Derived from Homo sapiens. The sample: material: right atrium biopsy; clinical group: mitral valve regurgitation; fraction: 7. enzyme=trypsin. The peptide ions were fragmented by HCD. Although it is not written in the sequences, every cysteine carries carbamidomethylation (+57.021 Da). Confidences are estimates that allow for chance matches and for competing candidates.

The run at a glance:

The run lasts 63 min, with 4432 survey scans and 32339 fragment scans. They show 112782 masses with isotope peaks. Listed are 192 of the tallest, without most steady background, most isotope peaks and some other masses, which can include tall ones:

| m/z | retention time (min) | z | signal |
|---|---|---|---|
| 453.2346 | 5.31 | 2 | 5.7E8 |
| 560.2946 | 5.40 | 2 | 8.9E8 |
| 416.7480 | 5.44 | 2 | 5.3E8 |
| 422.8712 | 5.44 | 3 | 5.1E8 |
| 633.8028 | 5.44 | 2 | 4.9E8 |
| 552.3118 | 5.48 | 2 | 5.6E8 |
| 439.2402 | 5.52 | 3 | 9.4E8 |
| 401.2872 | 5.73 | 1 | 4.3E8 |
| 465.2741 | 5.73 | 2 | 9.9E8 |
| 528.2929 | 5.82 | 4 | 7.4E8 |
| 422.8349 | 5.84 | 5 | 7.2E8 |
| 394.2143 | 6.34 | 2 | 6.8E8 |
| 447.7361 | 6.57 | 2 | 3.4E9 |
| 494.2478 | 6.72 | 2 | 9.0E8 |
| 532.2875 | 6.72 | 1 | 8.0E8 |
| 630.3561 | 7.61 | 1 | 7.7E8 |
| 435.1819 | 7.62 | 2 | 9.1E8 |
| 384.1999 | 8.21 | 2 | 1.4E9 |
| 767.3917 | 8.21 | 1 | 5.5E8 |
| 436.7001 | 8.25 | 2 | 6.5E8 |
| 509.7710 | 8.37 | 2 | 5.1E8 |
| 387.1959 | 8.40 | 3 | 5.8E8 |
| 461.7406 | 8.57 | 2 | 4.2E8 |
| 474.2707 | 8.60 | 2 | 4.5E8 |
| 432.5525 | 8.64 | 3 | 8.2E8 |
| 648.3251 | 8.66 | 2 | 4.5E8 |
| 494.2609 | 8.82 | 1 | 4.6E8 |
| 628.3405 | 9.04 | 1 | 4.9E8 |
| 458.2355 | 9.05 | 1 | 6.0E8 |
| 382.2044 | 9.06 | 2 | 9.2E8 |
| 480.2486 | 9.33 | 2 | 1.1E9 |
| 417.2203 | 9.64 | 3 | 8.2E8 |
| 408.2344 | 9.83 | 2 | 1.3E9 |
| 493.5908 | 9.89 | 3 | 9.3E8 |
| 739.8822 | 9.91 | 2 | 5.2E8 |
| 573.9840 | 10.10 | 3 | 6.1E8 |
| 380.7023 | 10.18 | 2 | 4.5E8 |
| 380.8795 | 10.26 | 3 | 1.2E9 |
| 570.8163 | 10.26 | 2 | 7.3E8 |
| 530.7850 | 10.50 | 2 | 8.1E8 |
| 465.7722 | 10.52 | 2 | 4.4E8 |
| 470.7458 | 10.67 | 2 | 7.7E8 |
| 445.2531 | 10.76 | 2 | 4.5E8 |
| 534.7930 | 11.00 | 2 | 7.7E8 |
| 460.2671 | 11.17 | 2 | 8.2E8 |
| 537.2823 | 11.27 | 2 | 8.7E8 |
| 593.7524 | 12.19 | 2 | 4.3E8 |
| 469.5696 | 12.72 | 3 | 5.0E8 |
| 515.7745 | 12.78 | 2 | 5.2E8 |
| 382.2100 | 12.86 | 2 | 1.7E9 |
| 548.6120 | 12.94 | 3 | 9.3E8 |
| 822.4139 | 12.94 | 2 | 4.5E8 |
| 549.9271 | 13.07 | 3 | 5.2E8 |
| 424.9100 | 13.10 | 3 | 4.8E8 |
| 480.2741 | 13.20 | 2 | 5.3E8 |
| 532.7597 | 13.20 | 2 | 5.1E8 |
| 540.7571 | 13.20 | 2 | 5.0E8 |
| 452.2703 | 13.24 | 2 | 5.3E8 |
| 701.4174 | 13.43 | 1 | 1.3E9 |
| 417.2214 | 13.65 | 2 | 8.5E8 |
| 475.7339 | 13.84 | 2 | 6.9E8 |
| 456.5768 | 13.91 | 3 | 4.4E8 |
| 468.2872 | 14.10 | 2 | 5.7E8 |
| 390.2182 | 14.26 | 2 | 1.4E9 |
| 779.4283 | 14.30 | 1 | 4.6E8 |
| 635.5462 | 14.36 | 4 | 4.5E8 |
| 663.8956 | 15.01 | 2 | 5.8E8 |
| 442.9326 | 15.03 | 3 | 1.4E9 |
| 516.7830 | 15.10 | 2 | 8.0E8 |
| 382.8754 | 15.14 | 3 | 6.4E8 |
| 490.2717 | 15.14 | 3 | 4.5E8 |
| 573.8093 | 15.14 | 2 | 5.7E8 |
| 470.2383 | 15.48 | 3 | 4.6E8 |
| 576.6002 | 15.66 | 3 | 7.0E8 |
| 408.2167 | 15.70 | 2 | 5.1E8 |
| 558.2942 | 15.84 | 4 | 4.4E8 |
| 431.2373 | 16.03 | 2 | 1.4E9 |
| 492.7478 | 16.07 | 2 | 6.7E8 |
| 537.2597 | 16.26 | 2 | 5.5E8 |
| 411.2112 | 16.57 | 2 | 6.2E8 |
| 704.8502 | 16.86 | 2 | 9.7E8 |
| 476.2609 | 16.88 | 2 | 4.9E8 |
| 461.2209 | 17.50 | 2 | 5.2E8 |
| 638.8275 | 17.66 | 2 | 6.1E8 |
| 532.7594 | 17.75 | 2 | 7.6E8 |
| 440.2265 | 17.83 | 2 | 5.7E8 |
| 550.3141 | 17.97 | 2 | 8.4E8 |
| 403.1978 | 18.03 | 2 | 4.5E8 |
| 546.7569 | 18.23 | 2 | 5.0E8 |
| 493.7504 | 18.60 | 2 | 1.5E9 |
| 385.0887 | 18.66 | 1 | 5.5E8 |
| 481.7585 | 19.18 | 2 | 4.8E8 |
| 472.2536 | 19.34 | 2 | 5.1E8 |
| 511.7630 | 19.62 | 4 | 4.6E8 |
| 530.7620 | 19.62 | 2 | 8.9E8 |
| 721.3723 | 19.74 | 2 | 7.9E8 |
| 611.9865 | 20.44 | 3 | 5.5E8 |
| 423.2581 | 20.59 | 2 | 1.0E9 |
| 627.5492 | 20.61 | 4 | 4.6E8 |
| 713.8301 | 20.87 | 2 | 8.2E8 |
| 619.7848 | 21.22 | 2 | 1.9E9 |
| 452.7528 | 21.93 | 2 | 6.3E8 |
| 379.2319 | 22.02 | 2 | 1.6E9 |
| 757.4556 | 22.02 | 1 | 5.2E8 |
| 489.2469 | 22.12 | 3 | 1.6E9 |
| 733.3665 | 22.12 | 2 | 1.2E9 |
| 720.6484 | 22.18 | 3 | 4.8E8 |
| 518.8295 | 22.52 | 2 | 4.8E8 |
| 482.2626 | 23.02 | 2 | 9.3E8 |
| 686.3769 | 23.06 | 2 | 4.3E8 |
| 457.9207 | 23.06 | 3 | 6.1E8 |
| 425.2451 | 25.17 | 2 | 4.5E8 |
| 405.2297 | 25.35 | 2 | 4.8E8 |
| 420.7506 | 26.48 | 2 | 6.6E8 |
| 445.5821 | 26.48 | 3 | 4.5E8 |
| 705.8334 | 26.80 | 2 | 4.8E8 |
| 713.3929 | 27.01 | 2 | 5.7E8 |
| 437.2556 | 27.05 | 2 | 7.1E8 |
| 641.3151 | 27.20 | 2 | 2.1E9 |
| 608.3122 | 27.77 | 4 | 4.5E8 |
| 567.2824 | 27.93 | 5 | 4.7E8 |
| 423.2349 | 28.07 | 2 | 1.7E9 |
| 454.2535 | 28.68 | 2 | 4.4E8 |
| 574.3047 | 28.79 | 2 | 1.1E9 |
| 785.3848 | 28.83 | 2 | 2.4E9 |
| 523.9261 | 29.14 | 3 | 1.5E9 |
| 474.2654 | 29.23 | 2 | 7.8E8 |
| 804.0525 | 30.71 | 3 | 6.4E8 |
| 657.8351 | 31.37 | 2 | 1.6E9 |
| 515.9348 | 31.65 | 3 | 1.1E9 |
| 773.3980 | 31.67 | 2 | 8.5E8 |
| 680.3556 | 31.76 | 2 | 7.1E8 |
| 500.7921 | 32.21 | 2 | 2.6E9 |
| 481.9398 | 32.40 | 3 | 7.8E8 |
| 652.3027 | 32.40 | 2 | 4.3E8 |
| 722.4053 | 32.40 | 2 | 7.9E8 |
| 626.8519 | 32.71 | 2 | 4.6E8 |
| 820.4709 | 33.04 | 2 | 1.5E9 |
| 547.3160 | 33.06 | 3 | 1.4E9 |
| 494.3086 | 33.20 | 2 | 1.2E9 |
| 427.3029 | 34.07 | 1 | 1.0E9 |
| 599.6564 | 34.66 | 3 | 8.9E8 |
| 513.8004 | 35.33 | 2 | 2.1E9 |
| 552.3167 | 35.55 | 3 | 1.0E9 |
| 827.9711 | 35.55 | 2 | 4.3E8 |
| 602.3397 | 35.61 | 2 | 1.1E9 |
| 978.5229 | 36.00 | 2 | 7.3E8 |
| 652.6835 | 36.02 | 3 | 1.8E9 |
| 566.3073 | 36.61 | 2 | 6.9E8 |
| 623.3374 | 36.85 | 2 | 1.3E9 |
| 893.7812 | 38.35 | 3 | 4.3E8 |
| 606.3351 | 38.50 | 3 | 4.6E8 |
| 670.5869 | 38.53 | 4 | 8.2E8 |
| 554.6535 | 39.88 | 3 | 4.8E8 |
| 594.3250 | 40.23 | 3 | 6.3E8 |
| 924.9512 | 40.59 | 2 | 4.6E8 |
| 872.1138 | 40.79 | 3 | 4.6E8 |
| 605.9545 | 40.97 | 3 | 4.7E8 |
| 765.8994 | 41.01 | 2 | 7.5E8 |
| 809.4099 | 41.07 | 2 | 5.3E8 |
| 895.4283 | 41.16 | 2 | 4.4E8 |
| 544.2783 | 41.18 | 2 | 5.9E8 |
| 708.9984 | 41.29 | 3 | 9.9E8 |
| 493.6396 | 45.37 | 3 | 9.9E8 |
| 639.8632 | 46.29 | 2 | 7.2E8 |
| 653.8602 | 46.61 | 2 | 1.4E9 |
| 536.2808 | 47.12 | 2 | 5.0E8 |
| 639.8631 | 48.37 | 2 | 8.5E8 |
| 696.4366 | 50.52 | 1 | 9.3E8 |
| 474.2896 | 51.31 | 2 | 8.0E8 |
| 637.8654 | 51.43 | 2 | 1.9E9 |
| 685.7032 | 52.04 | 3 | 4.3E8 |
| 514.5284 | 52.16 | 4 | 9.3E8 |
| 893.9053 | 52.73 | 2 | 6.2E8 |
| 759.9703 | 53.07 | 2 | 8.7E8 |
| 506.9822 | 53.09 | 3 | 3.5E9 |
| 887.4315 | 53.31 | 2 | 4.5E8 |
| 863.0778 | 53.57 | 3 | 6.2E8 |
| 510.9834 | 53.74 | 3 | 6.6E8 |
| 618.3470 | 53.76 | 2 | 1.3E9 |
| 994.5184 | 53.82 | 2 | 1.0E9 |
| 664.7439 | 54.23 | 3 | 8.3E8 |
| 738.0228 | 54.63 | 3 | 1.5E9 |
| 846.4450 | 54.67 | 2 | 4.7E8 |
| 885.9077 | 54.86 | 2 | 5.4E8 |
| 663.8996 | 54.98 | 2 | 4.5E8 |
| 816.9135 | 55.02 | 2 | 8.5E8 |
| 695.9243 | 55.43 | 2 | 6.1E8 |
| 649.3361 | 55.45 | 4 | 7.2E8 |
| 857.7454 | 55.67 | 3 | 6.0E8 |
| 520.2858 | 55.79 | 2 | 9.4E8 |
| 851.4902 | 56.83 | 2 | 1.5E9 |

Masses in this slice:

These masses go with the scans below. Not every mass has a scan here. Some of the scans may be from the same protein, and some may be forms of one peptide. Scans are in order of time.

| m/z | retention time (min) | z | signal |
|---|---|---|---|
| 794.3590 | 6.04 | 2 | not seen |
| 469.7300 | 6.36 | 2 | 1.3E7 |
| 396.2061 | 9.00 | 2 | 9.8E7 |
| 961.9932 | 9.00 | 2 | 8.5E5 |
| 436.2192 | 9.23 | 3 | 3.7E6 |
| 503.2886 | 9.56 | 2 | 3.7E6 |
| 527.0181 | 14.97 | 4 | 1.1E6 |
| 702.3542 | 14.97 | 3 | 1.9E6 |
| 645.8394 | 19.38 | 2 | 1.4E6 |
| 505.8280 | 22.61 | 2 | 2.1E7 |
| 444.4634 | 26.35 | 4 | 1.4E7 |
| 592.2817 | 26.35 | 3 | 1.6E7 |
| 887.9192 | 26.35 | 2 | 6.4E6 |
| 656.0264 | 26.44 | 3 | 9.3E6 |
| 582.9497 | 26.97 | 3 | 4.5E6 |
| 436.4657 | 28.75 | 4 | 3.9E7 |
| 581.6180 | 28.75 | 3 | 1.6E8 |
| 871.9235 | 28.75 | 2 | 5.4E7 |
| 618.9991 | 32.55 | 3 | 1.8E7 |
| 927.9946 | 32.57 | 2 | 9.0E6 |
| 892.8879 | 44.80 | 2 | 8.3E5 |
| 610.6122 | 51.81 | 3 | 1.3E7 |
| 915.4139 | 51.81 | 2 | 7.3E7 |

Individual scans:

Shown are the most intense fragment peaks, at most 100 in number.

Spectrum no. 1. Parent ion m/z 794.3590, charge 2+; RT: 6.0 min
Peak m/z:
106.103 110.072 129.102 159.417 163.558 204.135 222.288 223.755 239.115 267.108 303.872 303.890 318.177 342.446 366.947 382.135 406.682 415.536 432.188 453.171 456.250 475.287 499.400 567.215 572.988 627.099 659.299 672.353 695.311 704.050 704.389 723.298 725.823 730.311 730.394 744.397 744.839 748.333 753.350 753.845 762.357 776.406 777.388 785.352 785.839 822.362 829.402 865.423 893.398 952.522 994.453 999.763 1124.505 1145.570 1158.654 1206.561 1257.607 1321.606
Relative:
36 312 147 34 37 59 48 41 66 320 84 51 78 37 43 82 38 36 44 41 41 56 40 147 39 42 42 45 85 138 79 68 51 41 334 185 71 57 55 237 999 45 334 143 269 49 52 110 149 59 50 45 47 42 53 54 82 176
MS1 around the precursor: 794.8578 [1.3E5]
Matches: {"HEDANKAVEEM[Oxidation]NGK": "secure"}
Source protein: Polyadenylate-binding protein 4 (PABPC4, Q13310)
Labelled peaks: 762.36 = precursor-CH4SO++ | 267.11 = b2 | 110.07 = Imm-H | 785.84 = precursor-NH3++ | 1321.61 = y12 | 893.40 = y8 | 129.10 = y1-H2O | 567.22 = b5 | 785.35 = precursor-H2O++ | 865.42 = b8 | 695.31 = b6 | 1257.61 = y12-CH4SO | 382.14 = b3 | 318.18 = y3 | 723.30 = y6 | 239.12 = a2 | 204.14 = y2 | 748.33 = b7-H2O | 1206.56 = y11 | 829.40 = y8-CH4SO | 725.82 = y13++ | 994.45 = b9 | 822.36 = y7 | 659.30 = y6-CH4SO | 453.17 = b4

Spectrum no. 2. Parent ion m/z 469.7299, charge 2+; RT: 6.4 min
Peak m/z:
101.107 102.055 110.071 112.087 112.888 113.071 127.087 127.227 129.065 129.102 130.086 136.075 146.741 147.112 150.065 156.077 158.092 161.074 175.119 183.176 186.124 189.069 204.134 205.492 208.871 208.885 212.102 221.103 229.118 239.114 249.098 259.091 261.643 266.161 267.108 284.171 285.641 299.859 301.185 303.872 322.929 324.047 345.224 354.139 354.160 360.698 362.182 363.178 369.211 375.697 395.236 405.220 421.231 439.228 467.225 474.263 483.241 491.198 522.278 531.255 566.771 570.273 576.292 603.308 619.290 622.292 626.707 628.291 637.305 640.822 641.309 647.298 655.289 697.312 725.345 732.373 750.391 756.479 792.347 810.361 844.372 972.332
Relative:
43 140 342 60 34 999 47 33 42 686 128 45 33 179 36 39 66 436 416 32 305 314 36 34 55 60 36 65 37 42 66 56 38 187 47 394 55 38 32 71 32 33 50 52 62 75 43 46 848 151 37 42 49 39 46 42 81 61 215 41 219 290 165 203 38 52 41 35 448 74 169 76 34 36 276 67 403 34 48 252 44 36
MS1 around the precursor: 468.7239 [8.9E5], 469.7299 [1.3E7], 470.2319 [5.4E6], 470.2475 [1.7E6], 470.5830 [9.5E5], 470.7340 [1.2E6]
Matches: {"GMLDTHHK": "secure"}
Source protein: Eukaryotic translation initiation factor 5 (EIF5, P55010)
Labelled peaks: 129.10 = y1-H2O | 637.31 = y5 | 161.07 = a2 | 750.39 = y6 | 284.17 = y2 | 110.07 = Imm-H | 189.07 = b2 | 522.28 = y4 | 266.16 = y2-H2O | 147.11 = y1 | 375.70 = y6++ | 130.09 = y1-NH3 | 732.37 = y6-H2O | 491.20 = int(DTHH) | 354.14 = int(DTH) | 421.23 = y3 | 792.35 = b7 | 467.23 = int(LDTH) | 101.11 = Imm-K | 619.29 = y5-H2O | 261.64 = y4++ | 655.29 = b6

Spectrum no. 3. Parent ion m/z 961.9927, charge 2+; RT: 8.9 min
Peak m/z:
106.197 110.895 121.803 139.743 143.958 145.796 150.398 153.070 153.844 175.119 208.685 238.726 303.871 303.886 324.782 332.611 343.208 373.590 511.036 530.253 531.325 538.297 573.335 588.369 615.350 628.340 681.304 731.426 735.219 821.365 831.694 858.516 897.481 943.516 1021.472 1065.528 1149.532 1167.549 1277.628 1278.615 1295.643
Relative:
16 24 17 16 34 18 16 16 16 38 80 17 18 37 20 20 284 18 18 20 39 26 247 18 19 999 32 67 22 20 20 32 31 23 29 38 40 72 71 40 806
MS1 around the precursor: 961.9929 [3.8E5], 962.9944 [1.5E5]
Matches: unknown

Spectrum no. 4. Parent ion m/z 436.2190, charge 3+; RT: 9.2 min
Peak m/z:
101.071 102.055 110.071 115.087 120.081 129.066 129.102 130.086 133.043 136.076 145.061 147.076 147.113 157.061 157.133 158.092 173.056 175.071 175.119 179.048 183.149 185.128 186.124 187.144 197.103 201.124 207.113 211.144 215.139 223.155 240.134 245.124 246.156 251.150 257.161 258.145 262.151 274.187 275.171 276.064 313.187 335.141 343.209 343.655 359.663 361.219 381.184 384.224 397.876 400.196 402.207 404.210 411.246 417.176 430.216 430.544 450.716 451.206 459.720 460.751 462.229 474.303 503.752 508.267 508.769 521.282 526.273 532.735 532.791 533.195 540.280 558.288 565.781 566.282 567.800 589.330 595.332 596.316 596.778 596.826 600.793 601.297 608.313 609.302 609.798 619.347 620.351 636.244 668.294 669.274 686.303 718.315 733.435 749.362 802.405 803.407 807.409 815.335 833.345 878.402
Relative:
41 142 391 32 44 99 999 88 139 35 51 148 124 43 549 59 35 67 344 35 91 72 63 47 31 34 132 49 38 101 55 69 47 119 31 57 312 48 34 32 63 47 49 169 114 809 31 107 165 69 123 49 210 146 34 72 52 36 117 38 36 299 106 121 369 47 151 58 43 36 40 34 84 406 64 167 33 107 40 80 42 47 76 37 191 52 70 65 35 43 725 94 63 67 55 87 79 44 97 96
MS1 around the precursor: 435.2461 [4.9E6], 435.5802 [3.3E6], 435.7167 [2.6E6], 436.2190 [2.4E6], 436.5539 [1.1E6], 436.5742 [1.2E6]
Matches: {"DGKKECDIVSR": "secure"}
Source protein: CLIP-associating protein 1 (CLASP1, Q7Z460)
Labelled peaks: 361.22 = y3 | 175.12 = y1 | 262.15 = y2 | 474.30 = y4 | 589.33 = y5 | 397.88 = y10+++ | 417.18 = b7++ | 102.06 = Imm-E | 133.04 = Imm-C(cam) | 359.66 = b6++ | 596.32 = y10++ | 503.75 = y8++ | 833.35 = b7 | 878.40 = y7 | 718.32 = b6 | 430.54 = precursor-NH3+++ | 245.12 = y2-NH3 | 749.36 = y6 | 567.80 = y9++ | 158.09 = y1-NH3 | 145.06 = a2 | 343.21 = y3-H2O | 815.34 = b7-H2O | 540.28 = b5-H2O | 173.06 = b2 | 430.22 = precursor-H2O+++ | 558.29 = b5

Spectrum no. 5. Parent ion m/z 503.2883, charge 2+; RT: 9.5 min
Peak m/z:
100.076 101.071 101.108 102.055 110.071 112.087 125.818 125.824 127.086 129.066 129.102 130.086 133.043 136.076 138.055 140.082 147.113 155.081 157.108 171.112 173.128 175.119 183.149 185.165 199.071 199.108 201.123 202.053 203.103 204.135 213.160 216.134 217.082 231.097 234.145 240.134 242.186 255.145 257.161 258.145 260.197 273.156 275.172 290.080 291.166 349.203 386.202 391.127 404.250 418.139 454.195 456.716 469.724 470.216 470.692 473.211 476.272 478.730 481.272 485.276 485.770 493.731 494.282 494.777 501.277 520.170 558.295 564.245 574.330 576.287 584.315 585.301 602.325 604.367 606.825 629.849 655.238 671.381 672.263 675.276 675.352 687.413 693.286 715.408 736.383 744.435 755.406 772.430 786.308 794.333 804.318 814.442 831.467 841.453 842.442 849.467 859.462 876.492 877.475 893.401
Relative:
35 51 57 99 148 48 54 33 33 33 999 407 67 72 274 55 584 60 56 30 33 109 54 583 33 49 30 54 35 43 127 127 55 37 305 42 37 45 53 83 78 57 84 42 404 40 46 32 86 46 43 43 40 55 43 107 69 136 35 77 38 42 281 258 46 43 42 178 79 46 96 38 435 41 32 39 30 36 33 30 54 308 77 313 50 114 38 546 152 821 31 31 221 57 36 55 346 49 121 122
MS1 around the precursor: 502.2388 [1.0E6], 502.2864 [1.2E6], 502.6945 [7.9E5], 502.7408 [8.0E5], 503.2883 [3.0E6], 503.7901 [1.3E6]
Matches: {"RLGSSTLGSK": "secure"}
Source protein: CLIP-associating protein 1 (CLASP1, Q7Z460)
Labelled peaks: 129.10 = y1-H2O | 147.11 = y1 | 772.43 = b8 | 602.33 = b6 | 130.09 = y1-NH3 | 291.17 = y3 | 859.46 = b9 | 715.41 = b7 | 687.41 = a7 | 234.15 = y2 | 494.28 = precursor-H2O++ | 494.78 = precursor-NH3++ | 831.47 = a9 | 216.13 = y2-H2O | 744.44 = a8 | 584.32 = b6-H2O | 404.25 = y4 | 258.15 = int(LGS) | 574.33 = a6 | 273.16 = y3-H2O | 841.45 = b9-H2O | 101.11 = Imm-K | 849.47 = y9 | 736.38 = y8 | 112.09 = Imm-R-NH3 | 501.28 = b5 | 240.13 = int(LGS-H2O) | 349.20 = b7-H2O++ | 585.30 = b6-NH3 | 755.41 = b8-NH3 | 842.44 = b9-NH3 | 171.11 = int(LG)
Another precursor seems to contribute: LVTECEQK, charge 2, m/z 503.75; its peaks: 213.16 = b2 | 275.17 = y2 | 564.25 = y4 | 693.29 = y5 | 794.33 = y6 | 893.40 = y7

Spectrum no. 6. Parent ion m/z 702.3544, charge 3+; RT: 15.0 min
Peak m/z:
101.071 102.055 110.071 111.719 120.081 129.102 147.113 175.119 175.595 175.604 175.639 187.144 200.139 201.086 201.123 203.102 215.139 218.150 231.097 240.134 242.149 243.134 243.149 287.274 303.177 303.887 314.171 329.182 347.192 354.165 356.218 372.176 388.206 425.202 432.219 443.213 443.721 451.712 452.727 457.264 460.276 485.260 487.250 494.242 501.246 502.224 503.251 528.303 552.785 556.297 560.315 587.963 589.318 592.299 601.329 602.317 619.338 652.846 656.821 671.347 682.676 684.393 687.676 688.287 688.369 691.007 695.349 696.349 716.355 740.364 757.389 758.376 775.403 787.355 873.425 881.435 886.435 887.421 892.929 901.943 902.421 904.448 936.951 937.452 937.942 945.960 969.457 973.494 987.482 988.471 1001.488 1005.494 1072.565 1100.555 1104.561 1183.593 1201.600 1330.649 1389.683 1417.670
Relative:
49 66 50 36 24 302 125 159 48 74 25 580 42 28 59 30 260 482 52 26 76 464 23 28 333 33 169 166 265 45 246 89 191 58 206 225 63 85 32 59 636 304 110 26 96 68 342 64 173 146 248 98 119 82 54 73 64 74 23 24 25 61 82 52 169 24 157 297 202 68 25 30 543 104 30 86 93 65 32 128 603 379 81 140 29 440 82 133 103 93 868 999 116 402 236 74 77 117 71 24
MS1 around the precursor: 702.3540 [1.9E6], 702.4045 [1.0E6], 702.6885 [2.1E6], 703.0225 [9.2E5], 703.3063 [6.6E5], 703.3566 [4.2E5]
Matches: {"TIETRN[Deamidated]GEVVTESQKEQR": "probable"}
Source protein: Peripherin (PRPH, P41219)
Labelled peaks: 1005.49 = y8 | 1001.49 = b9 | 902.42 = b8 | 187.14 = a2 | 775.40 = y6 | 243.13 = int(IE) | 945.96 = y16++ | 1100.56 = b10 | 904.45 = y7 | 503.25 = y8++ | 303.18 = y2 | 696.35 = precursor-H2O+++ | 215.14 = b2 | 560.32 = y4 | 1104.56 = y9 | 432.22 = y3 | 716.36 = b6 | 388.21 = y6++ | 552.79 = y9++ | 688.37 = y5 | 175.12 = y1 | 695.35 = y12++ | 937.45 = y16-NH3++ | 973.49 = a9 | 901.94 = b16++ | 1330.65 = b12 | 1072.57 = a10 | 987.48 = y8-H2O | 587.96 = y15+++ | 501.25 = b9++ | 886.44 = y7-H2O | 988.47 = y8-NH3 | 881.44 = y15++ | 451.71 = b8++ | 592.30 = b11-H2O++ | 936.95 = y16-H2O++ | 1201.60 = b11 | 1183.59 = b11-H2O | 602.32 = y10++ | 1389.68 = y12 | 502.22 = int(ETRN[Deamidated]) | 102.06 = Imm-E | 887.42 = y7-NH3 | 443.72 = y7-H2O++ | 201.12 = int(VT) | 601.33 = b5 | 231.10 = int(ET) | 101.07 = Imm-Q | 452.73 = y7++ | 892.93 = b16-H2O++ | 758.38 = y6-NH3 | 203.10 = int(ET-CO) | 494.24 = y8-H2O++ | 757.39 = y6-H2O | 671.35 = y5-NH3 | 1417.67 = b13 | 656.82 = b12-H2O++

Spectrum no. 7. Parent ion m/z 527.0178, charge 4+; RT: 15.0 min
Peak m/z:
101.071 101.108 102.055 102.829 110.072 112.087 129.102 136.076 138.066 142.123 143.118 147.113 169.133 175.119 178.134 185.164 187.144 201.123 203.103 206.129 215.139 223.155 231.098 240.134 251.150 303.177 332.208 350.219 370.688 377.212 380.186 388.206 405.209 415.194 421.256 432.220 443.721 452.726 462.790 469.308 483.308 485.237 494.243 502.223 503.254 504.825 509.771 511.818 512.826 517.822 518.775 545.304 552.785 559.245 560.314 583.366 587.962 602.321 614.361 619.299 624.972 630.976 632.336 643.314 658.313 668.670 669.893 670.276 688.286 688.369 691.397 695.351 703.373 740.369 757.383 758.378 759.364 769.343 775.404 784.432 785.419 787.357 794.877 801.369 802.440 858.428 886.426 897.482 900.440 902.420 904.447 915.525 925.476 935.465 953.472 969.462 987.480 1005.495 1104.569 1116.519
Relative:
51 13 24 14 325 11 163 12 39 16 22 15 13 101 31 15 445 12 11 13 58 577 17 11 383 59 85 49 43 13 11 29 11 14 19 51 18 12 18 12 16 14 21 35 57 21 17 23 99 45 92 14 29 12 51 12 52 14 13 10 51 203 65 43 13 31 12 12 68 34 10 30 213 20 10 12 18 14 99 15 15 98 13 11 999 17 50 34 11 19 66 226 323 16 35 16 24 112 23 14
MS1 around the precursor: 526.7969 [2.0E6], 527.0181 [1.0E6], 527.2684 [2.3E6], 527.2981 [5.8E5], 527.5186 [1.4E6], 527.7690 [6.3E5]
Same neutral mass as scan 6, in a different charge state and at about the same time. Recurring here: that scan's y7++, y8, y8++, y9, y9++, y10++, y12++ and y15+++.
Matches: {"TIETRN[Deamidated]GEVVTESQKEQR": "secure"}
Source protein: Peripherin (PRPH, P41219)
Labelled peaks: 187.14 = a2 | 630.98 = y16+++ | 1005.50 = y8 | 175.12 = y1 | 775.40 = y6 | 904.45 = y7 | 303.18 = y2 | 215.14 = b2 | 503.25 = y8++ | 587.96 = y15+++ | 101.07 = Imm-Q | 560.31 = y4 | 432.22 = y3 | 502.22 = int(ETRN[Deamidated]) | 688.37 = y5 | 668.67 = y17+++ | 695.35 = y12++ | 388.21 = y6++ | 552.79 = y9++ | 987.48 = y8-H2O | 102.06 = Imm-E | 1104.57 = y9 | 494.24 = y8-H2O++ | 902.42 = b8 | 443.72 = y7-H2O++ | 415.19 = y3-NH3 | 602.32 = y10++ | 101.11 = Imm-K | 452.73 = y7++ | 758.38 = y6-NH3 | 112.09 = Imm-R-NH3

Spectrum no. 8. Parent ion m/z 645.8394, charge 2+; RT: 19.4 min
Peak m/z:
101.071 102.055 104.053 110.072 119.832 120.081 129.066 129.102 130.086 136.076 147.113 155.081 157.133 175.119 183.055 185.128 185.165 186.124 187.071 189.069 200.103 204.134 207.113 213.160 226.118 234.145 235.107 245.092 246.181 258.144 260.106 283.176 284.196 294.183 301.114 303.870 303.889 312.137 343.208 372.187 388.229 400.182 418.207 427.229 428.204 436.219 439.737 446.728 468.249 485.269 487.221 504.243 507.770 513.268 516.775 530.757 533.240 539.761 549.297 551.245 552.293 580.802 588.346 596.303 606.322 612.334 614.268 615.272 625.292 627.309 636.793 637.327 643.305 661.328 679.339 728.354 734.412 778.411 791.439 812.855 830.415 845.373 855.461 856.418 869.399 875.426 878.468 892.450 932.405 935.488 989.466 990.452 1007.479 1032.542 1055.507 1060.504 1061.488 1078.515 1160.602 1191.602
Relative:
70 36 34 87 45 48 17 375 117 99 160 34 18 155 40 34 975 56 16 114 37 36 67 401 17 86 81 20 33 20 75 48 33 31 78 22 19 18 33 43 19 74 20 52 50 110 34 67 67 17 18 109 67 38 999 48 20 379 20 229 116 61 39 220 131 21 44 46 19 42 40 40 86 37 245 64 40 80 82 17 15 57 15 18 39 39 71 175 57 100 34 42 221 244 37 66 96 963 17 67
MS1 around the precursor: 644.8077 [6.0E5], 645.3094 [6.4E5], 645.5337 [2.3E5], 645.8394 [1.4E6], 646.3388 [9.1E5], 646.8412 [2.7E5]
Matches: {"VIADNVKDW[Oxidation]SK": "probable"}
Source protein: Triosephosphate isomerase (TPI1, P60174)
Labelled peaks: 185.17 = a2 | 1078.52 = y9 | 213.16 = b2 | 539.76 = y9++ | 129.10 = y1-H2O | 679.34 = y5 | 551.25 = y4 | 1007.48 = y8 | 596.30 = y10++ | 892.45 = y7 | 147.11 = y1 | 130.09 = y1-NH3 | 436.22 = y3 | 504.24 = y8++ | 1061.49 = y9-NH3 | 234.15 = y2 | 778.41 = y6 | 301.11 = int(ADN) | 400.18 = int(ADNV) | 446.73 = y7++ | 1191.60 = y10 | 1060.50 = y9-H2O | 530.76 = y9-H2O++ | 990.45 = y8-NH3 | 637.33 = precursor-NH3++ | 875.43 = y7-NH3 | 513.27 = b5 | 661.33 = y5-H2O | 185.13 = int(IA) | 989.47 = y8-H2O | 284.20 = b3 | 612.33 = b6 | 533.24 = y4-H2O | 418.21 = y3-H2O | 157.13 = int(IA-CO) | 485.27 = a5 | 187.07 = int(AD) | 855.46 = b8

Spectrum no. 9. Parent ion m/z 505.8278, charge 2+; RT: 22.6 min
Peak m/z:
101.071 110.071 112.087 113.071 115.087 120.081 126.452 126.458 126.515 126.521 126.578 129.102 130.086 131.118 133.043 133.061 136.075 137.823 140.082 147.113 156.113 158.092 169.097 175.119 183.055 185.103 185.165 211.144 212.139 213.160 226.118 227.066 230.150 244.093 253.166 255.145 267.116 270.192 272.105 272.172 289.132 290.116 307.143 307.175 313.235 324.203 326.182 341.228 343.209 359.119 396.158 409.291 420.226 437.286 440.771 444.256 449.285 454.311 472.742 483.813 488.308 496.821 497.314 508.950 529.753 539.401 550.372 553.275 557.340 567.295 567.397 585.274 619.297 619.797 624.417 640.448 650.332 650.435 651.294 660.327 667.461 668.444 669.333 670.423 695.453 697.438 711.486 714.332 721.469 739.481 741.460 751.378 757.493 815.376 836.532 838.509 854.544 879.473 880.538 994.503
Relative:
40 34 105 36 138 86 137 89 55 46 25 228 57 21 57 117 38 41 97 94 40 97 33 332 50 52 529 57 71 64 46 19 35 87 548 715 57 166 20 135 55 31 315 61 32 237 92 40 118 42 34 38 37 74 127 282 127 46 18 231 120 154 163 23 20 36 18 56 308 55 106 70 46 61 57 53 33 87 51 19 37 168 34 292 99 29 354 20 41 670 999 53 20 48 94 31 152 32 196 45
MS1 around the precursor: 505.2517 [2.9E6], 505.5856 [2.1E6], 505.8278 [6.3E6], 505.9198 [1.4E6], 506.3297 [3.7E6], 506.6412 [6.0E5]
Matches: {"LRALLTAPR": "secure"}
Source protein: Natriuretic peptides A (NPPA, P01160)
Labelled peaks: 741.46 = y7 | 255.15 = y2-NH3 | 739.48 = b7 | 253.17 = b2-NH3 | 711.49 = a7 | 175.12 = y1 | 557.34 = y5 | 670.42 = y6 | 444.26 = y4 | 324.20 = b3-NH3 | 880.54 = y8-NH3 | 668.44 = b6 | 270.19 = b2 | 497.31 = precursor-NH3++ | 496.82 = precursor-H2O++ | 272.17 = y2 | 449.29 = y8++ | 440.77 = y8-NH3++ | 343.21 = y3 | 567.40 = b5 | 112.09 = Imm-R-NH3 | 158.09 = y1-NH3 | 836.53 = b8 | 326.18 = y3-NH3 | 650.44 = b6-H2O | 437.29 = b4-NH3 | 640.45 = a6 | 454.31 = b4 | 721.47 = b7-H2O | 341.23 = b3 | 539.40 = a5 | 169.10 = int(AP) | 313.24 = a3 | 550.37 = b5-NH3
Another precursor seems to contribute: LVDQDKTM[Oxidation]FICK, charge 3, m/z 505.25; its peaks: 147.11 = y1 | 213.16 = b2 | 307.14 = y2 | 420.23 = y3 | 567.30 = y4 | 714.33 = y5 | 815.38 = y6

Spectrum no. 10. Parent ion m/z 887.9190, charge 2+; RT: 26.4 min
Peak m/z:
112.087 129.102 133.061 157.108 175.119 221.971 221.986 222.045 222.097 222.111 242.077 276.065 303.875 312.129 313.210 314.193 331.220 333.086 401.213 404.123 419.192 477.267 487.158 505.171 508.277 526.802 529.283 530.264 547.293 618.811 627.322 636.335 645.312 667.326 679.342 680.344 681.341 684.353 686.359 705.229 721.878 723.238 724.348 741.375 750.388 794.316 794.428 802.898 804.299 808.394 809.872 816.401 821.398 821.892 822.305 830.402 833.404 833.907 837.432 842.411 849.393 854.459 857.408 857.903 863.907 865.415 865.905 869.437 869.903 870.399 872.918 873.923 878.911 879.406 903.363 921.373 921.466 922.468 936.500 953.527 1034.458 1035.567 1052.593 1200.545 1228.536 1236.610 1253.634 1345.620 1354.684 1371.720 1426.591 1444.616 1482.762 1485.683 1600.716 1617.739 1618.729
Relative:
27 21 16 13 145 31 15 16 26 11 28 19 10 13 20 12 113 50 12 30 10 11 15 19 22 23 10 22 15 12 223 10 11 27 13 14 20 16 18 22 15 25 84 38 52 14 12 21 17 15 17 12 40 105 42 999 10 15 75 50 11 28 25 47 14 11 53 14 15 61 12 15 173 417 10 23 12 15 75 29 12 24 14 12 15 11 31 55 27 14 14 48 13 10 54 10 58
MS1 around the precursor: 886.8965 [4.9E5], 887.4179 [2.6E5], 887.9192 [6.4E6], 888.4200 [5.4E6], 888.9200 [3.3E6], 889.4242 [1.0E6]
Matches: {"DCGATW[Dioxidation]VVLGHSERR": "probable"}
Source protein: Triosephosphate isomerase (TPI1, P60174)
Labelled peaks: 830.40 = y14++ | 879.41 = precursor-NH3++ | 627.32 = y10-NH3++ | 878.91 = precursor-H2O++ | 175.12 = y1 | 331.22 = y2 | 821.89 = y14-NH3++ | 724.35 = y6-NH3 | 837.43 = y7-NH3 | 936.50 = y8-NH3 | 1600.72 = b14 | 750.39 = y13++ | 333.09 = b3 | 1444.62 = b13 | 822.31 = b7 | 821.40 = y14-H2O++ | 741.38 = y6 | 1253.63 = y10-NH3 | 404.12 = b4 | 953.53 = y8 | 854.46 = y7 | 1354.68 = y11-NH3 | 667.33 = y5-NH3 | 112.09 = Imm-R-NH3 | 723.24 = b6 | 1035.57 = y9-NH3 | 921.37 = b8 | 526.80 = y9++ | 530.26 = y4-NH3 | 705.23 = b6-H2O | 313.21 = y2-H2O | 276.07 = b2 | 505.17 = b5 | 686.36 = y11++ | 804.30 = b7-H2O | 684.35 = y5 | 721.88 = y12++ | 547.29 = y4 | 1228.54 = b11 | 487.16 = b5-H2O | 1371.72 = y11 | 794.32 = a7 | 1052.59 = y9 | 1426.59 = b13-H2O | 157.11 = y1-H2O | 1034.46 = b9 | 1200.55 = a11 | 314.19 = y2-NH3 | 477.27 = y8++ | 529.28 = y4-H2O | 903.36 = b8-H2O | 419.19 = int(TW[Dioxidation]V)

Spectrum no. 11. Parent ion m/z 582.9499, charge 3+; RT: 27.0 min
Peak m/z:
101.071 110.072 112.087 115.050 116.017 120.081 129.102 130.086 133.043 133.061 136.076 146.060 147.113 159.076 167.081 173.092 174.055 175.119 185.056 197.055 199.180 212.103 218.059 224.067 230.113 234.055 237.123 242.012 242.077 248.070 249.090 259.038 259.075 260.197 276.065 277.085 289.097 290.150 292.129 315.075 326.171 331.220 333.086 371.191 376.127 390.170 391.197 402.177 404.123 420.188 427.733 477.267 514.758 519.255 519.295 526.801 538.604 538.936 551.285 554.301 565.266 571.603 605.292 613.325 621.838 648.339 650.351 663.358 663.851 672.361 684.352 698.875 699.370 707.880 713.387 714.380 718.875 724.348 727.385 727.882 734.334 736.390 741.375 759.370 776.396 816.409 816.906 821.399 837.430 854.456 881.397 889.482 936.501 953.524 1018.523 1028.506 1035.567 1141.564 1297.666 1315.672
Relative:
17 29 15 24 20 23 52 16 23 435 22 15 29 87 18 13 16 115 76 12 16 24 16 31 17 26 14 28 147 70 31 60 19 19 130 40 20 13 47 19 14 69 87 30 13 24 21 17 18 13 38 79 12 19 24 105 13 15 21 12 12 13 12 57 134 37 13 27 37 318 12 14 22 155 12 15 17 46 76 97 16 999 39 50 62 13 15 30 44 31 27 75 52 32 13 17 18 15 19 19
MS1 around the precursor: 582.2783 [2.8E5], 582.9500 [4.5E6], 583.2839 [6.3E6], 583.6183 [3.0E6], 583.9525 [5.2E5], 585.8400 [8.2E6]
Against scan 10, this peptide measures about 28.00 Da lighter. The peaks in common include that scan's y1, y2, y5, y6, y7, y8, y8++ and y9++. Shifted by that mass, divided by the ion's charge: scan 10's y11++ to 672.36, y12++ to 707.88, y13++ to 736.39, y14++ to 816.41.
Matches: {"DCGATW[Trp->Kynurenin]VVLGHSERR": "probable"}
Source protein: Triosephosphate isomerase (TPI1, P60174)
Labelled peaks: 736.39 = y13++ | 672.36 = y11++ | 707.88 = y12++ | 621.84 = y10++ | 276.07 = b2 | 175.12 = y1 | 526.80 = y9++ | 727.88 = y13-NH3++ | 333.09 = b3 | 477.27 = y8++ | 727.39 = y13-H2O++ | 248.07 = a2 | 331.22 = y2 | 613.33 = y10-NH3++ | 936.50 = y8-NH3 | 292.13 = int(TW[Trp->Kynurenin]) | 724.35 = y6-NH3 | 837.43 = y7-NH3 | 741.38 = y6 | 427.73 = y7++ | 663.85 = y11-NH3++ | 953.52 = y8 | 854.46 = y7 | 371.19 = y6++ | 110.07 = Imm-H | 663.36 = y11-H2O++ | 212.10 = int(GAT-H2O) | 133.04 = Imm-C(cam) | 699.37 = y12-NH3++ | 391.20 = int(TW[Trp->Kynurenin]V) | 289.10 = int(CGA) | 315.08 = b3-H2O | 1035.57 = y9-NH3 | 404.12 = b4 | 230.11 = int(GAT) | 218.06 = int(CG) | 816.91 = y14++ M+1 | 112.09 = Imm-R-NH3 | 698.88 = y12-H2O++ | 173.09 = int(AT) | 376.13 = a4 | 420.19 = int(GATW[Trp->Kynurenin]) | 290.15 = int(W[Trp->Kynurenin]V) | 816.41 = y14++ | 684.35 = y5

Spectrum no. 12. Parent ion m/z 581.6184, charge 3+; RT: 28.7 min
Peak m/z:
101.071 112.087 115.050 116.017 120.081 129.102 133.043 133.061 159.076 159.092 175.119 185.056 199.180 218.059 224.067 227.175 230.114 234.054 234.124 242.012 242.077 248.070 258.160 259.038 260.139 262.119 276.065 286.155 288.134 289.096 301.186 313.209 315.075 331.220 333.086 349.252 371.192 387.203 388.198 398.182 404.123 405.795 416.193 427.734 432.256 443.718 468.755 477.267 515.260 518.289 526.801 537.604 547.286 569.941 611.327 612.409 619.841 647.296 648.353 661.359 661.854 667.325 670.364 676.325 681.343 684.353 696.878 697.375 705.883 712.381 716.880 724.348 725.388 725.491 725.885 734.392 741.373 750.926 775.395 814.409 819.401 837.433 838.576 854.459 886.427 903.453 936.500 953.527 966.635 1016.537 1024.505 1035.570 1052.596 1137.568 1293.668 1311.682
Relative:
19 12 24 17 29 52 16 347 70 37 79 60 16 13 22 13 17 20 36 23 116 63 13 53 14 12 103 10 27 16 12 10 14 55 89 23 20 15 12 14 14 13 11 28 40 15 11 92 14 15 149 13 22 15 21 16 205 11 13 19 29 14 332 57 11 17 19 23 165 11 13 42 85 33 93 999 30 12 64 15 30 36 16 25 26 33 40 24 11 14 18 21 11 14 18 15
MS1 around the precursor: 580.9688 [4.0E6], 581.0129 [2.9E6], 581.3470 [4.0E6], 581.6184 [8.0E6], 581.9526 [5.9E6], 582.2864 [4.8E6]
Against scan 11, this peptide measures about 3.99 Da lighter. The peaks in common include scan 11's y5, y6, y6++, y7, y7++, y8, y8++ and y9++. Shifted by that mass, divided by the ion's charge: that scan's y10++ to 619.84, y11++ to 670.36, y12++ to 705.88, y13++ to 734.39, y14++ to 814.41.
Matches: {"DCGATWVVLGHSERR": "secure"}
Source protein: Triosephosphate isomerase (TPI1, P60174)
Labelled peaks: 734.39 = y13++ | 670.36 = y11++ | 619.84 = y10++ | 705.88 = y12++ | 526.80 = y9++ | 276.07 = b2 | 725.89 = y13-NH3++ | 477.27 = y8++ | 333.09 = b3 | 725.39 = y13-H2O++ | 175.12 = y1 | 248.07 = a2 | 331.22 = y2 | 724.35 = y6-NH3 | 936.50 = y8-NH3 | 159.09 = Imm-W | 837.43 = y7-NH3 | 741.37 = y6 | 661.85 = y11-NH3++ | 427.73 = y7++ | 288.13 = int(TW) | 854.46 = y7 | 953.53 = y8 | 697.38 = y12-NH3++ | 1035.57 = y9-NH3 | 611.33 = y10-NH3++ | 371.19 = y6++ | 696.88 = y12-H2O++ | 661.36 = y11-H2O++ | 230.11 = int(GAT) | 684.35 = y5 | 133.04 = Imm-C(cam) | 289.10 = int(CGA) | 518.29 = y9-NH3++ | 387.20 = int(TWV) | 814.41 = y14++ | 404.12 = b4 | 260.14 = int(TW-CO) | 315.08 = b3-H2O | 667.33 = y5-NH3 | 218.06 = int(CG) | 258.16 = int(WV-CO) | 112.09 = Imm-R-NH3 | 416.19 = int(GATW) | 468.76 = y8-NH3++ | 1052.60 = y9 | 286.16 = int(WV) | 313.21 = y2-H2O

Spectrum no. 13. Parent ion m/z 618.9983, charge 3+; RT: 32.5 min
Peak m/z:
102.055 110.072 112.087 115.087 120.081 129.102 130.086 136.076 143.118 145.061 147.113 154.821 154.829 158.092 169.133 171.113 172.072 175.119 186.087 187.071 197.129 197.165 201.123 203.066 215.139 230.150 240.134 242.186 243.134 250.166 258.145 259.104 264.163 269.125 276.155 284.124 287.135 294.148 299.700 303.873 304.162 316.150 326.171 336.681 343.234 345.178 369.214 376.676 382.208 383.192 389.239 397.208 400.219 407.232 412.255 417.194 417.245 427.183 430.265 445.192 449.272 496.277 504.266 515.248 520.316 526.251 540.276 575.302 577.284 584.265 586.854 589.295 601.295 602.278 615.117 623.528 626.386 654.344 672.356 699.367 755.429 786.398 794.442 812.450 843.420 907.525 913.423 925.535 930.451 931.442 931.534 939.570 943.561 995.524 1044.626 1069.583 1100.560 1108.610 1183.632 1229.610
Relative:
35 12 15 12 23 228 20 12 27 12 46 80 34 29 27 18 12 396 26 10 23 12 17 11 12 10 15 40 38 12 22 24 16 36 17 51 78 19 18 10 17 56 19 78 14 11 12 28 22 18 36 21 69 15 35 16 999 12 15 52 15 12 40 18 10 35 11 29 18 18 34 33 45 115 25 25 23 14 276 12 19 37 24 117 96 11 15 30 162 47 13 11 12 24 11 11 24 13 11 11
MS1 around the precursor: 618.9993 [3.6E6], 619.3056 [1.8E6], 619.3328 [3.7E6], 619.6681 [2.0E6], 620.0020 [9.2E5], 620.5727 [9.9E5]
Matches: {"LKTSPVEGLSGNPADLEK": "secure"}
Source protein: Plasma membrane calcium-transporting ATPase 4 (ATP2B4, P23634)
Labelled peaks: 672.36 = y6 | 129.10 = y1-H2O | 930.45 = y9 | 812.45 = b8 | 843.42 = y8 | 336.68 = y6++ | 284.12 = int(PAD) | 147.11 = y1 | 242.19 = b2 | 504.27 = y4 | 786.40 = y7 | 269.13 = int(GNP) | 389.24 = y3 | 412.26 = b4-H2O | 102.06 = Imm-E | 526.25 = int(PADLE) | 925.54 = b9 | 575.30 = y5 | 1100.56 = y11 | 794.44 = b8-H2O | 259.10 = int(SGN) | 626.39 = b6 | 258.15 = y2-H2O | 397.21 = int(PADL) | 130.09 = y1-NH3 | 755.43 = b7 | 326.17 = int(PVE) | 383.19 = int(PVEG) | 276.16 = y2 | 264.16 = b5++ | 430.27 = b4 | 913.42 = y9-NH3 | 343.23 = b3 | 654.34 = y6-H2O | 369.21 = b7-H2O++ | 496.28 = int(PVEGL) | 1069.58 = b11 | 907.53 = b9-H2O | 1229.61 = y12 | 1183.63 = b12

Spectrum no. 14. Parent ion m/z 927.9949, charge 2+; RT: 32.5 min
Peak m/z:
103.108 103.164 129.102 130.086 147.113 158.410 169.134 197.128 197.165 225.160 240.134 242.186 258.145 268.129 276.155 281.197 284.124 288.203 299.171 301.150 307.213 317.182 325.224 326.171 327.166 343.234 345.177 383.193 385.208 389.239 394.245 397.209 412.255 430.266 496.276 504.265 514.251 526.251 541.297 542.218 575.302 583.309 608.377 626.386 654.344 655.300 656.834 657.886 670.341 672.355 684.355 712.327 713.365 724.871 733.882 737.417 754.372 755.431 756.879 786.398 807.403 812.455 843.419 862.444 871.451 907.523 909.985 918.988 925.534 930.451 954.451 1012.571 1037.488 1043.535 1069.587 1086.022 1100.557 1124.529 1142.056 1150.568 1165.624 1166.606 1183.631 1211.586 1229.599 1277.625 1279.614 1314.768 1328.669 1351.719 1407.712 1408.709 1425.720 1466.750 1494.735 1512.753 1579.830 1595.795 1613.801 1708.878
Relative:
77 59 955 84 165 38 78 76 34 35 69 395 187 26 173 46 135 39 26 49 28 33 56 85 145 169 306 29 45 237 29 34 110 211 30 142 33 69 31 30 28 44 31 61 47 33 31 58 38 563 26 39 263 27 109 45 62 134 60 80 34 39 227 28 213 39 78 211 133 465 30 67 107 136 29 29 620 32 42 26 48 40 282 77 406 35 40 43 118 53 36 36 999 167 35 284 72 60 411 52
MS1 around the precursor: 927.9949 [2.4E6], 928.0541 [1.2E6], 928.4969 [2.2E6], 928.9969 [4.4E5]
Same neutral mass as scan 13, at another charge and at about the same time. The peaks in common include that scan's y4, y5, y6, y7, y8, y9, y11 and y12.
Matches: {"LKTSPVEGLSGNPADLEK": "secure"}
Source protein: Plasma membrane calcium-transporting ATPase 4 (ATP2B4, P23634)
Labelled peaks: 1425.72 = y14 | 129.10 = y1-H2O | 1100.56 = y11 | 672.36 = y6 | 930.45 = y9 | 1613.80 = y16 | 1229.60 = y12 | 242.19 = b2 | 1512.75 = y15 | 1183.63 = b12 | 713.37 = y14++ | 389.24 = y3 | 843.42 = y8 | 871.45 = y17++ | 430.27 = b4 | 918.99 = precursor-H2O++ | 258.15 = y2-H2O | 276.16 = y2 | 343.23 = b3 | 1466.75 = b15 | 147.11 = y1 | 504.27 = y4 | 1043.54 = y10 | 284.12 = int(PAD) | 755.43 = b7 | 925.53 = b9 | 1328.67 = y13 | 412.26 = b4-H2O | 733.88 = b15++ | 326.17 = int(PVE) | 130.09 = y1-NH3 | 786.40 = y7 | 169.13 = int(PV-CO) | 1211.59 = y12-H2O | 197.13 = int(PV) | 1579.83 = b16 | 526.25 = int(PADLE) | 1012.57 = b10 | 626.39 = b6 | 756.88 = y15++ | 1595.80 = y16-H2O | 325.22 = b3-H2O | 1351.72 = b14 | 1708.88 = b17 | 1165.62 = b12-H2O | 654.34 = y6-H2O | 737.42 = b7-H2O | 385.21 = int(TSPV) | 583.31 = b12-H2O++ | 1166.61 = b12-NH3 | 907.52 = b9-H2O | 812.46 = b8 | 1408.71 = y14-H2O M+1 | 1407.71 = y14-H2O | 225.16 = b2-NH3 | 1494.74 = y15-H2O | 397.21 = int(PADL) | 807.40 = y16++ | 317.18 = int(KTS) | 608.38 = b6-H2O | 496.28 = int(PVEGL) | 1069.59 = b11 | 383.19 = int(PVEG) | 575.30 = y5 | 862.44 = y17-H2O++ | 724.87 = b15-H2O++ | 299.17 = int(KTS-H2O)

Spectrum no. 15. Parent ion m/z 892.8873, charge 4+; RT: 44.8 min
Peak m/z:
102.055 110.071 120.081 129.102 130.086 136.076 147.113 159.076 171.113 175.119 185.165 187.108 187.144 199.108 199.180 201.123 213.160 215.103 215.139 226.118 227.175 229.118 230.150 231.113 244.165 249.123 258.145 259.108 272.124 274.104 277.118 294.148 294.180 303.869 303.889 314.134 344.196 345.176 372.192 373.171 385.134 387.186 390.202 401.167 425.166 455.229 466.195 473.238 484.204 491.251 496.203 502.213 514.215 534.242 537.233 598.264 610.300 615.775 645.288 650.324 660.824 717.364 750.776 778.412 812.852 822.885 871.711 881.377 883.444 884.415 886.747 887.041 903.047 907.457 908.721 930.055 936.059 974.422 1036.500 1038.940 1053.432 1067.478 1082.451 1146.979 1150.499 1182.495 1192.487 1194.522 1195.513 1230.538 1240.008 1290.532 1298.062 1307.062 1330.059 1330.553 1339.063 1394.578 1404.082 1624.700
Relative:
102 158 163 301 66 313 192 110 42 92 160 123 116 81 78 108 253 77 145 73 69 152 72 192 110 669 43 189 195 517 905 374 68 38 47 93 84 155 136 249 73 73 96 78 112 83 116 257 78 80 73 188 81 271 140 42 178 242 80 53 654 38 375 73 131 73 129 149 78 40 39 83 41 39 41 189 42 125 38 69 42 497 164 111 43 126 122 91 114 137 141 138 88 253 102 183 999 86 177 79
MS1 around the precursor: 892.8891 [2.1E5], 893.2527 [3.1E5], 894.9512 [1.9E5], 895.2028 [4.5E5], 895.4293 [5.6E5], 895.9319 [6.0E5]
Matches: {"EFITGDVEPTDAESEWHSENEEEEKLAGDM[Oxidation]K via the M+1 peak": "secure"}
Source protein: Nucleosome assembly protein 1-like 4 (NAP1L4, Q99733)
Labelled peaks: 1339.06 = y23++ | 277.12 = b2 | 249.12 = a2 | 274.10 = int(TGD) | 294.15 = y2 | 129.10 = y1-H2O | 473.24 = b4-H2O | 1307.06 = y23-CH4SO++ | 373.17 = int(TGDV) | 272.12 = int(GDV) | 147.11 = y1 | 259.11 = b2-H2O | 1330.55 = y23-NH3++ | 1082.45 = y18++ | 120.08 = Imm-F | 110.07 = Imm-H | 345.18 = y3-CH4SO | 229.12 = int(VE) | 881.38 = y15++ | 215.14 = int(IT) | 1240.01 = y21++ | 537.23 = y5 | 1290.53 = y22++ | 372.19 = b3-H2O | 812.85 = y14++ | 1182.50 = y20++ | 974.42 = y16++ | 187.11 = int(DV-CO) | 187.14 = int(IT-CO) | 466.20 = y4 | 1146.98 = y19++ | 159.08 = int(TG) | 201.12 = int(VE-CO) | 1330.06 = y23-H2O++ | 102.06 = a1 | 390.20 = b3 | 314.13 = int(PTD) | 1394.58 = y24-H2O++ | 199.11 = int(PT) | 514.22 = int(PTDAE) | 491.25 = b4 | 645.29 = b6-H2O | 1624.70 = y14 | 401.17 = int(GDVE) | 215.10 = int(DV) | 387.19 = int(EEK) | 778.41 = y7 | 230.15 = y2-CH4SO | 1038.94 = y17++ | 130.09 = y1-NH3 | 650.32 = y6 | 1150.50 = y20-CH4SO++ | 258.15 = int(EK) | 936.06 = y24+++ | 171.11 = int(PT-CO) | 907.46 = y8 | 1036.50 = y9

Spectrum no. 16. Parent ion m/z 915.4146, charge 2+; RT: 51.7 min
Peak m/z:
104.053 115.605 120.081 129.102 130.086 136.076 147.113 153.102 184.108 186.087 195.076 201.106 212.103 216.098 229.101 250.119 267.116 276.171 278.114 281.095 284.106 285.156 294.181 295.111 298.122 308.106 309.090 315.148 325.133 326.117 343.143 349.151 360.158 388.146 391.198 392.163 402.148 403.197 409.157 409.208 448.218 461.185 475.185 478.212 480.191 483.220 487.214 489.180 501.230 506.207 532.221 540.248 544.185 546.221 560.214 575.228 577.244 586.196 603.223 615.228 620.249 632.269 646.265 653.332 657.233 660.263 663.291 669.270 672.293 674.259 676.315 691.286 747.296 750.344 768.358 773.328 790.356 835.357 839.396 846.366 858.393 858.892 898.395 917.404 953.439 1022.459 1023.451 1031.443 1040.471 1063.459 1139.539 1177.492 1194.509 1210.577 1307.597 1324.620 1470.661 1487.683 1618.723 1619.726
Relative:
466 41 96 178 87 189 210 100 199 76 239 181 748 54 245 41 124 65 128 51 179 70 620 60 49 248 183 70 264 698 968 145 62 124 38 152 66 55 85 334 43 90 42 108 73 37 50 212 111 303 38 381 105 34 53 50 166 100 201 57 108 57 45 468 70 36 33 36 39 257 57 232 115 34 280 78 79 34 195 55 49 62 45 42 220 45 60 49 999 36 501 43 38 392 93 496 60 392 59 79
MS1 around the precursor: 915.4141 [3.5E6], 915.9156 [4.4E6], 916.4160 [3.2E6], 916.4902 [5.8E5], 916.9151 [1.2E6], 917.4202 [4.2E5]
Matches: {"NPMYNAVSNADLMDFK": "secure"}
Source protein: Natriuretic peptides A (NPPA, P01160)
Labelled peaks: 1040.47 = y9 | 343.14 = b3 | 212.10 = b2 | 326.12 = b3-NH3 | 294.18 = y2 | 1139.54 = y10 | 1324.62 = y12 | 653.33 = y5 | 104.05 = Imm-M | 1487.68 = y13 | 1210.58 = y11 | 540.25 = y4 | 409.21 = y3 | 506.21 = b4 | 768.36 = y6 | 325.13 = b3-H2O | 674.26 = b6-NH3 | 229.10 = int(PM) | 195.08 = b2-NH3 | 691.29 = b6 | 953.44 = y8 | 489.18 = b4-NH3 | 147.11 = y1 | 603.22 = b5-NH3 | 184.11 = a2 | 839.40 = y7 | 136.08 = Imm-Y | 201.11 = int(PM-CO) | 129.10 = y1-H2O | 577.24 = int(PMYNA) | 392.16 = int(PMY) | 349.15 = int(YNA) | 278.11 = int(YN) | 267.12 = int(MY-CO) | 388.15 = int(SNAD) | 620.25 = b5 | 478.21 = a4 | 120.08 = Imm-F | 1307.60 = y12-NH3 | 130.09 = y1-NH3 | 409.16 = int(MYN) | 1619.73 = y14 M+1 | 790.36 = b7 | 773.33 = b7-NH3 | 186.09 = int(NA) | 480.19 = int(MYNA) | 285.16 = int(NAV) | 315.15 = a3 | 276.17 = y2-H2O | 858.89 = y15++ M+1 | 360.16 = int(DLM) | 1470.66 = y13-NH3 | 295.11 = int(MY) | 1023.45 = y9-NH3 | 1618.72 = y14 | 676.32 = int(PMYNAV) | 858.39 = y15++ | 1022.46 = y9-H2O | 448.22 = int(YNAV) | 1177.49 = b11 | 475.19 = int(DLMD) | 250.12 = int(YN-CO) | 391.20 = y3-H2O | 750.34 = y6-H2O | 663.29 = a6

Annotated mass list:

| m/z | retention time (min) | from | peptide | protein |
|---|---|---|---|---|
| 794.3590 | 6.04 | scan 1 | HEDANKAVEEM[Oxidation]NGK | PABPC4 |
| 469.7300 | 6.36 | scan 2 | GMLDTHHK | EIF5 |
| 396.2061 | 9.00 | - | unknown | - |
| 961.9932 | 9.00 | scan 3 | unknown | - |
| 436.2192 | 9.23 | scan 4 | DGKKECDIVSR | CLASP1 |
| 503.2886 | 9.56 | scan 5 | RLGSSTLGSK | CLASP1 |
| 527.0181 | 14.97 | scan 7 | TIETRN[Deamidated]GEVVTESQKEQR | PRPH |
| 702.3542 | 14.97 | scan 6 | TIETRN[Deamidated]GEVVTESQKEQR | PRPH |
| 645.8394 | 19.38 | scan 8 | VIADNVKDW[Oxidation]SK | TPI1 |
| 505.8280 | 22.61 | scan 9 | LRALLTAPR | NPPA |
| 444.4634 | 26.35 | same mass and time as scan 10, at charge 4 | DCGATW[Dioxidation]VVLGHSERR | TPI1 |
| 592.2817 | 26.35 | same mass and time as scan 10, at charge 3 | DCGATW[Dioxidation]VVLGHSERR | TPI1 |
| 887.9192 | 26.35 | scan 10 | DCGATW[Dioxidation]VVLGHSERR | TPI1 |
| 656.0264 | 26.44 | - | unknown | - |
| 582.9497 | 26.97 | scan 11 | DCGATW[Trp->Kynurenin]VVLGHSERR | TPI1 |
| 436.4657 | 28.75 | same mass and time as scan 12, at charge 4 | DCGATWVVLGHSERR | TPI1 |
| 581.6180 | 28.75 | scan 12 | DCGATWVVLGHSERR | TPI1 |
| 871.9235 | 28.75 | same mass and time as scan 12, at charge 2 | DCGATWVVLGHSERR | TPI1 |
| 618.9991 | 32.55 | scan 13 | LKTSPVEGLSGNPADLEK | ATP2B4 |
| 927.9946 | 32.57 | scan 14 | LKTSPVEGLSGNPADLEK | ATP2B4 |
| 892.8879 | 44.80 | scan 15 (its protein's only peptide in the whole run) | EFITGDVEPTDAESEWHSENEEEEKLAGDM[Oxidation]K via the M+1 peak | NAP1L4 (rests on one peptide) |
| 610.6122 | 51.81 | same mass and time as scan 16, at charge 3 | NPMYNAVSNADLMDFK | NPPA |
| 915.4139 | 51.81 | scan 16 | NPMYNAVSNADLMDFK | NPPA |

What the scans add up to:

- Scans 4 and 5: 2 peptides of CLIP-associating protein 1 (CLASP1, Q7Z460). These scans cover residues 277-286 and 1207-1217 of its 1538 residues.
- Scans 8, 10, 11 and 12: 2 peptides of Triosephosphate isomerase (TPI1, P60174). These scans cover residues 86-100 and 150-160 of its 249 residues.
- Scans 9 and 16: 2 peptides of Natriuretic peptides A (NPPA, P01160). These scans cover residues 26-41 and 115-123 of its 151 residues.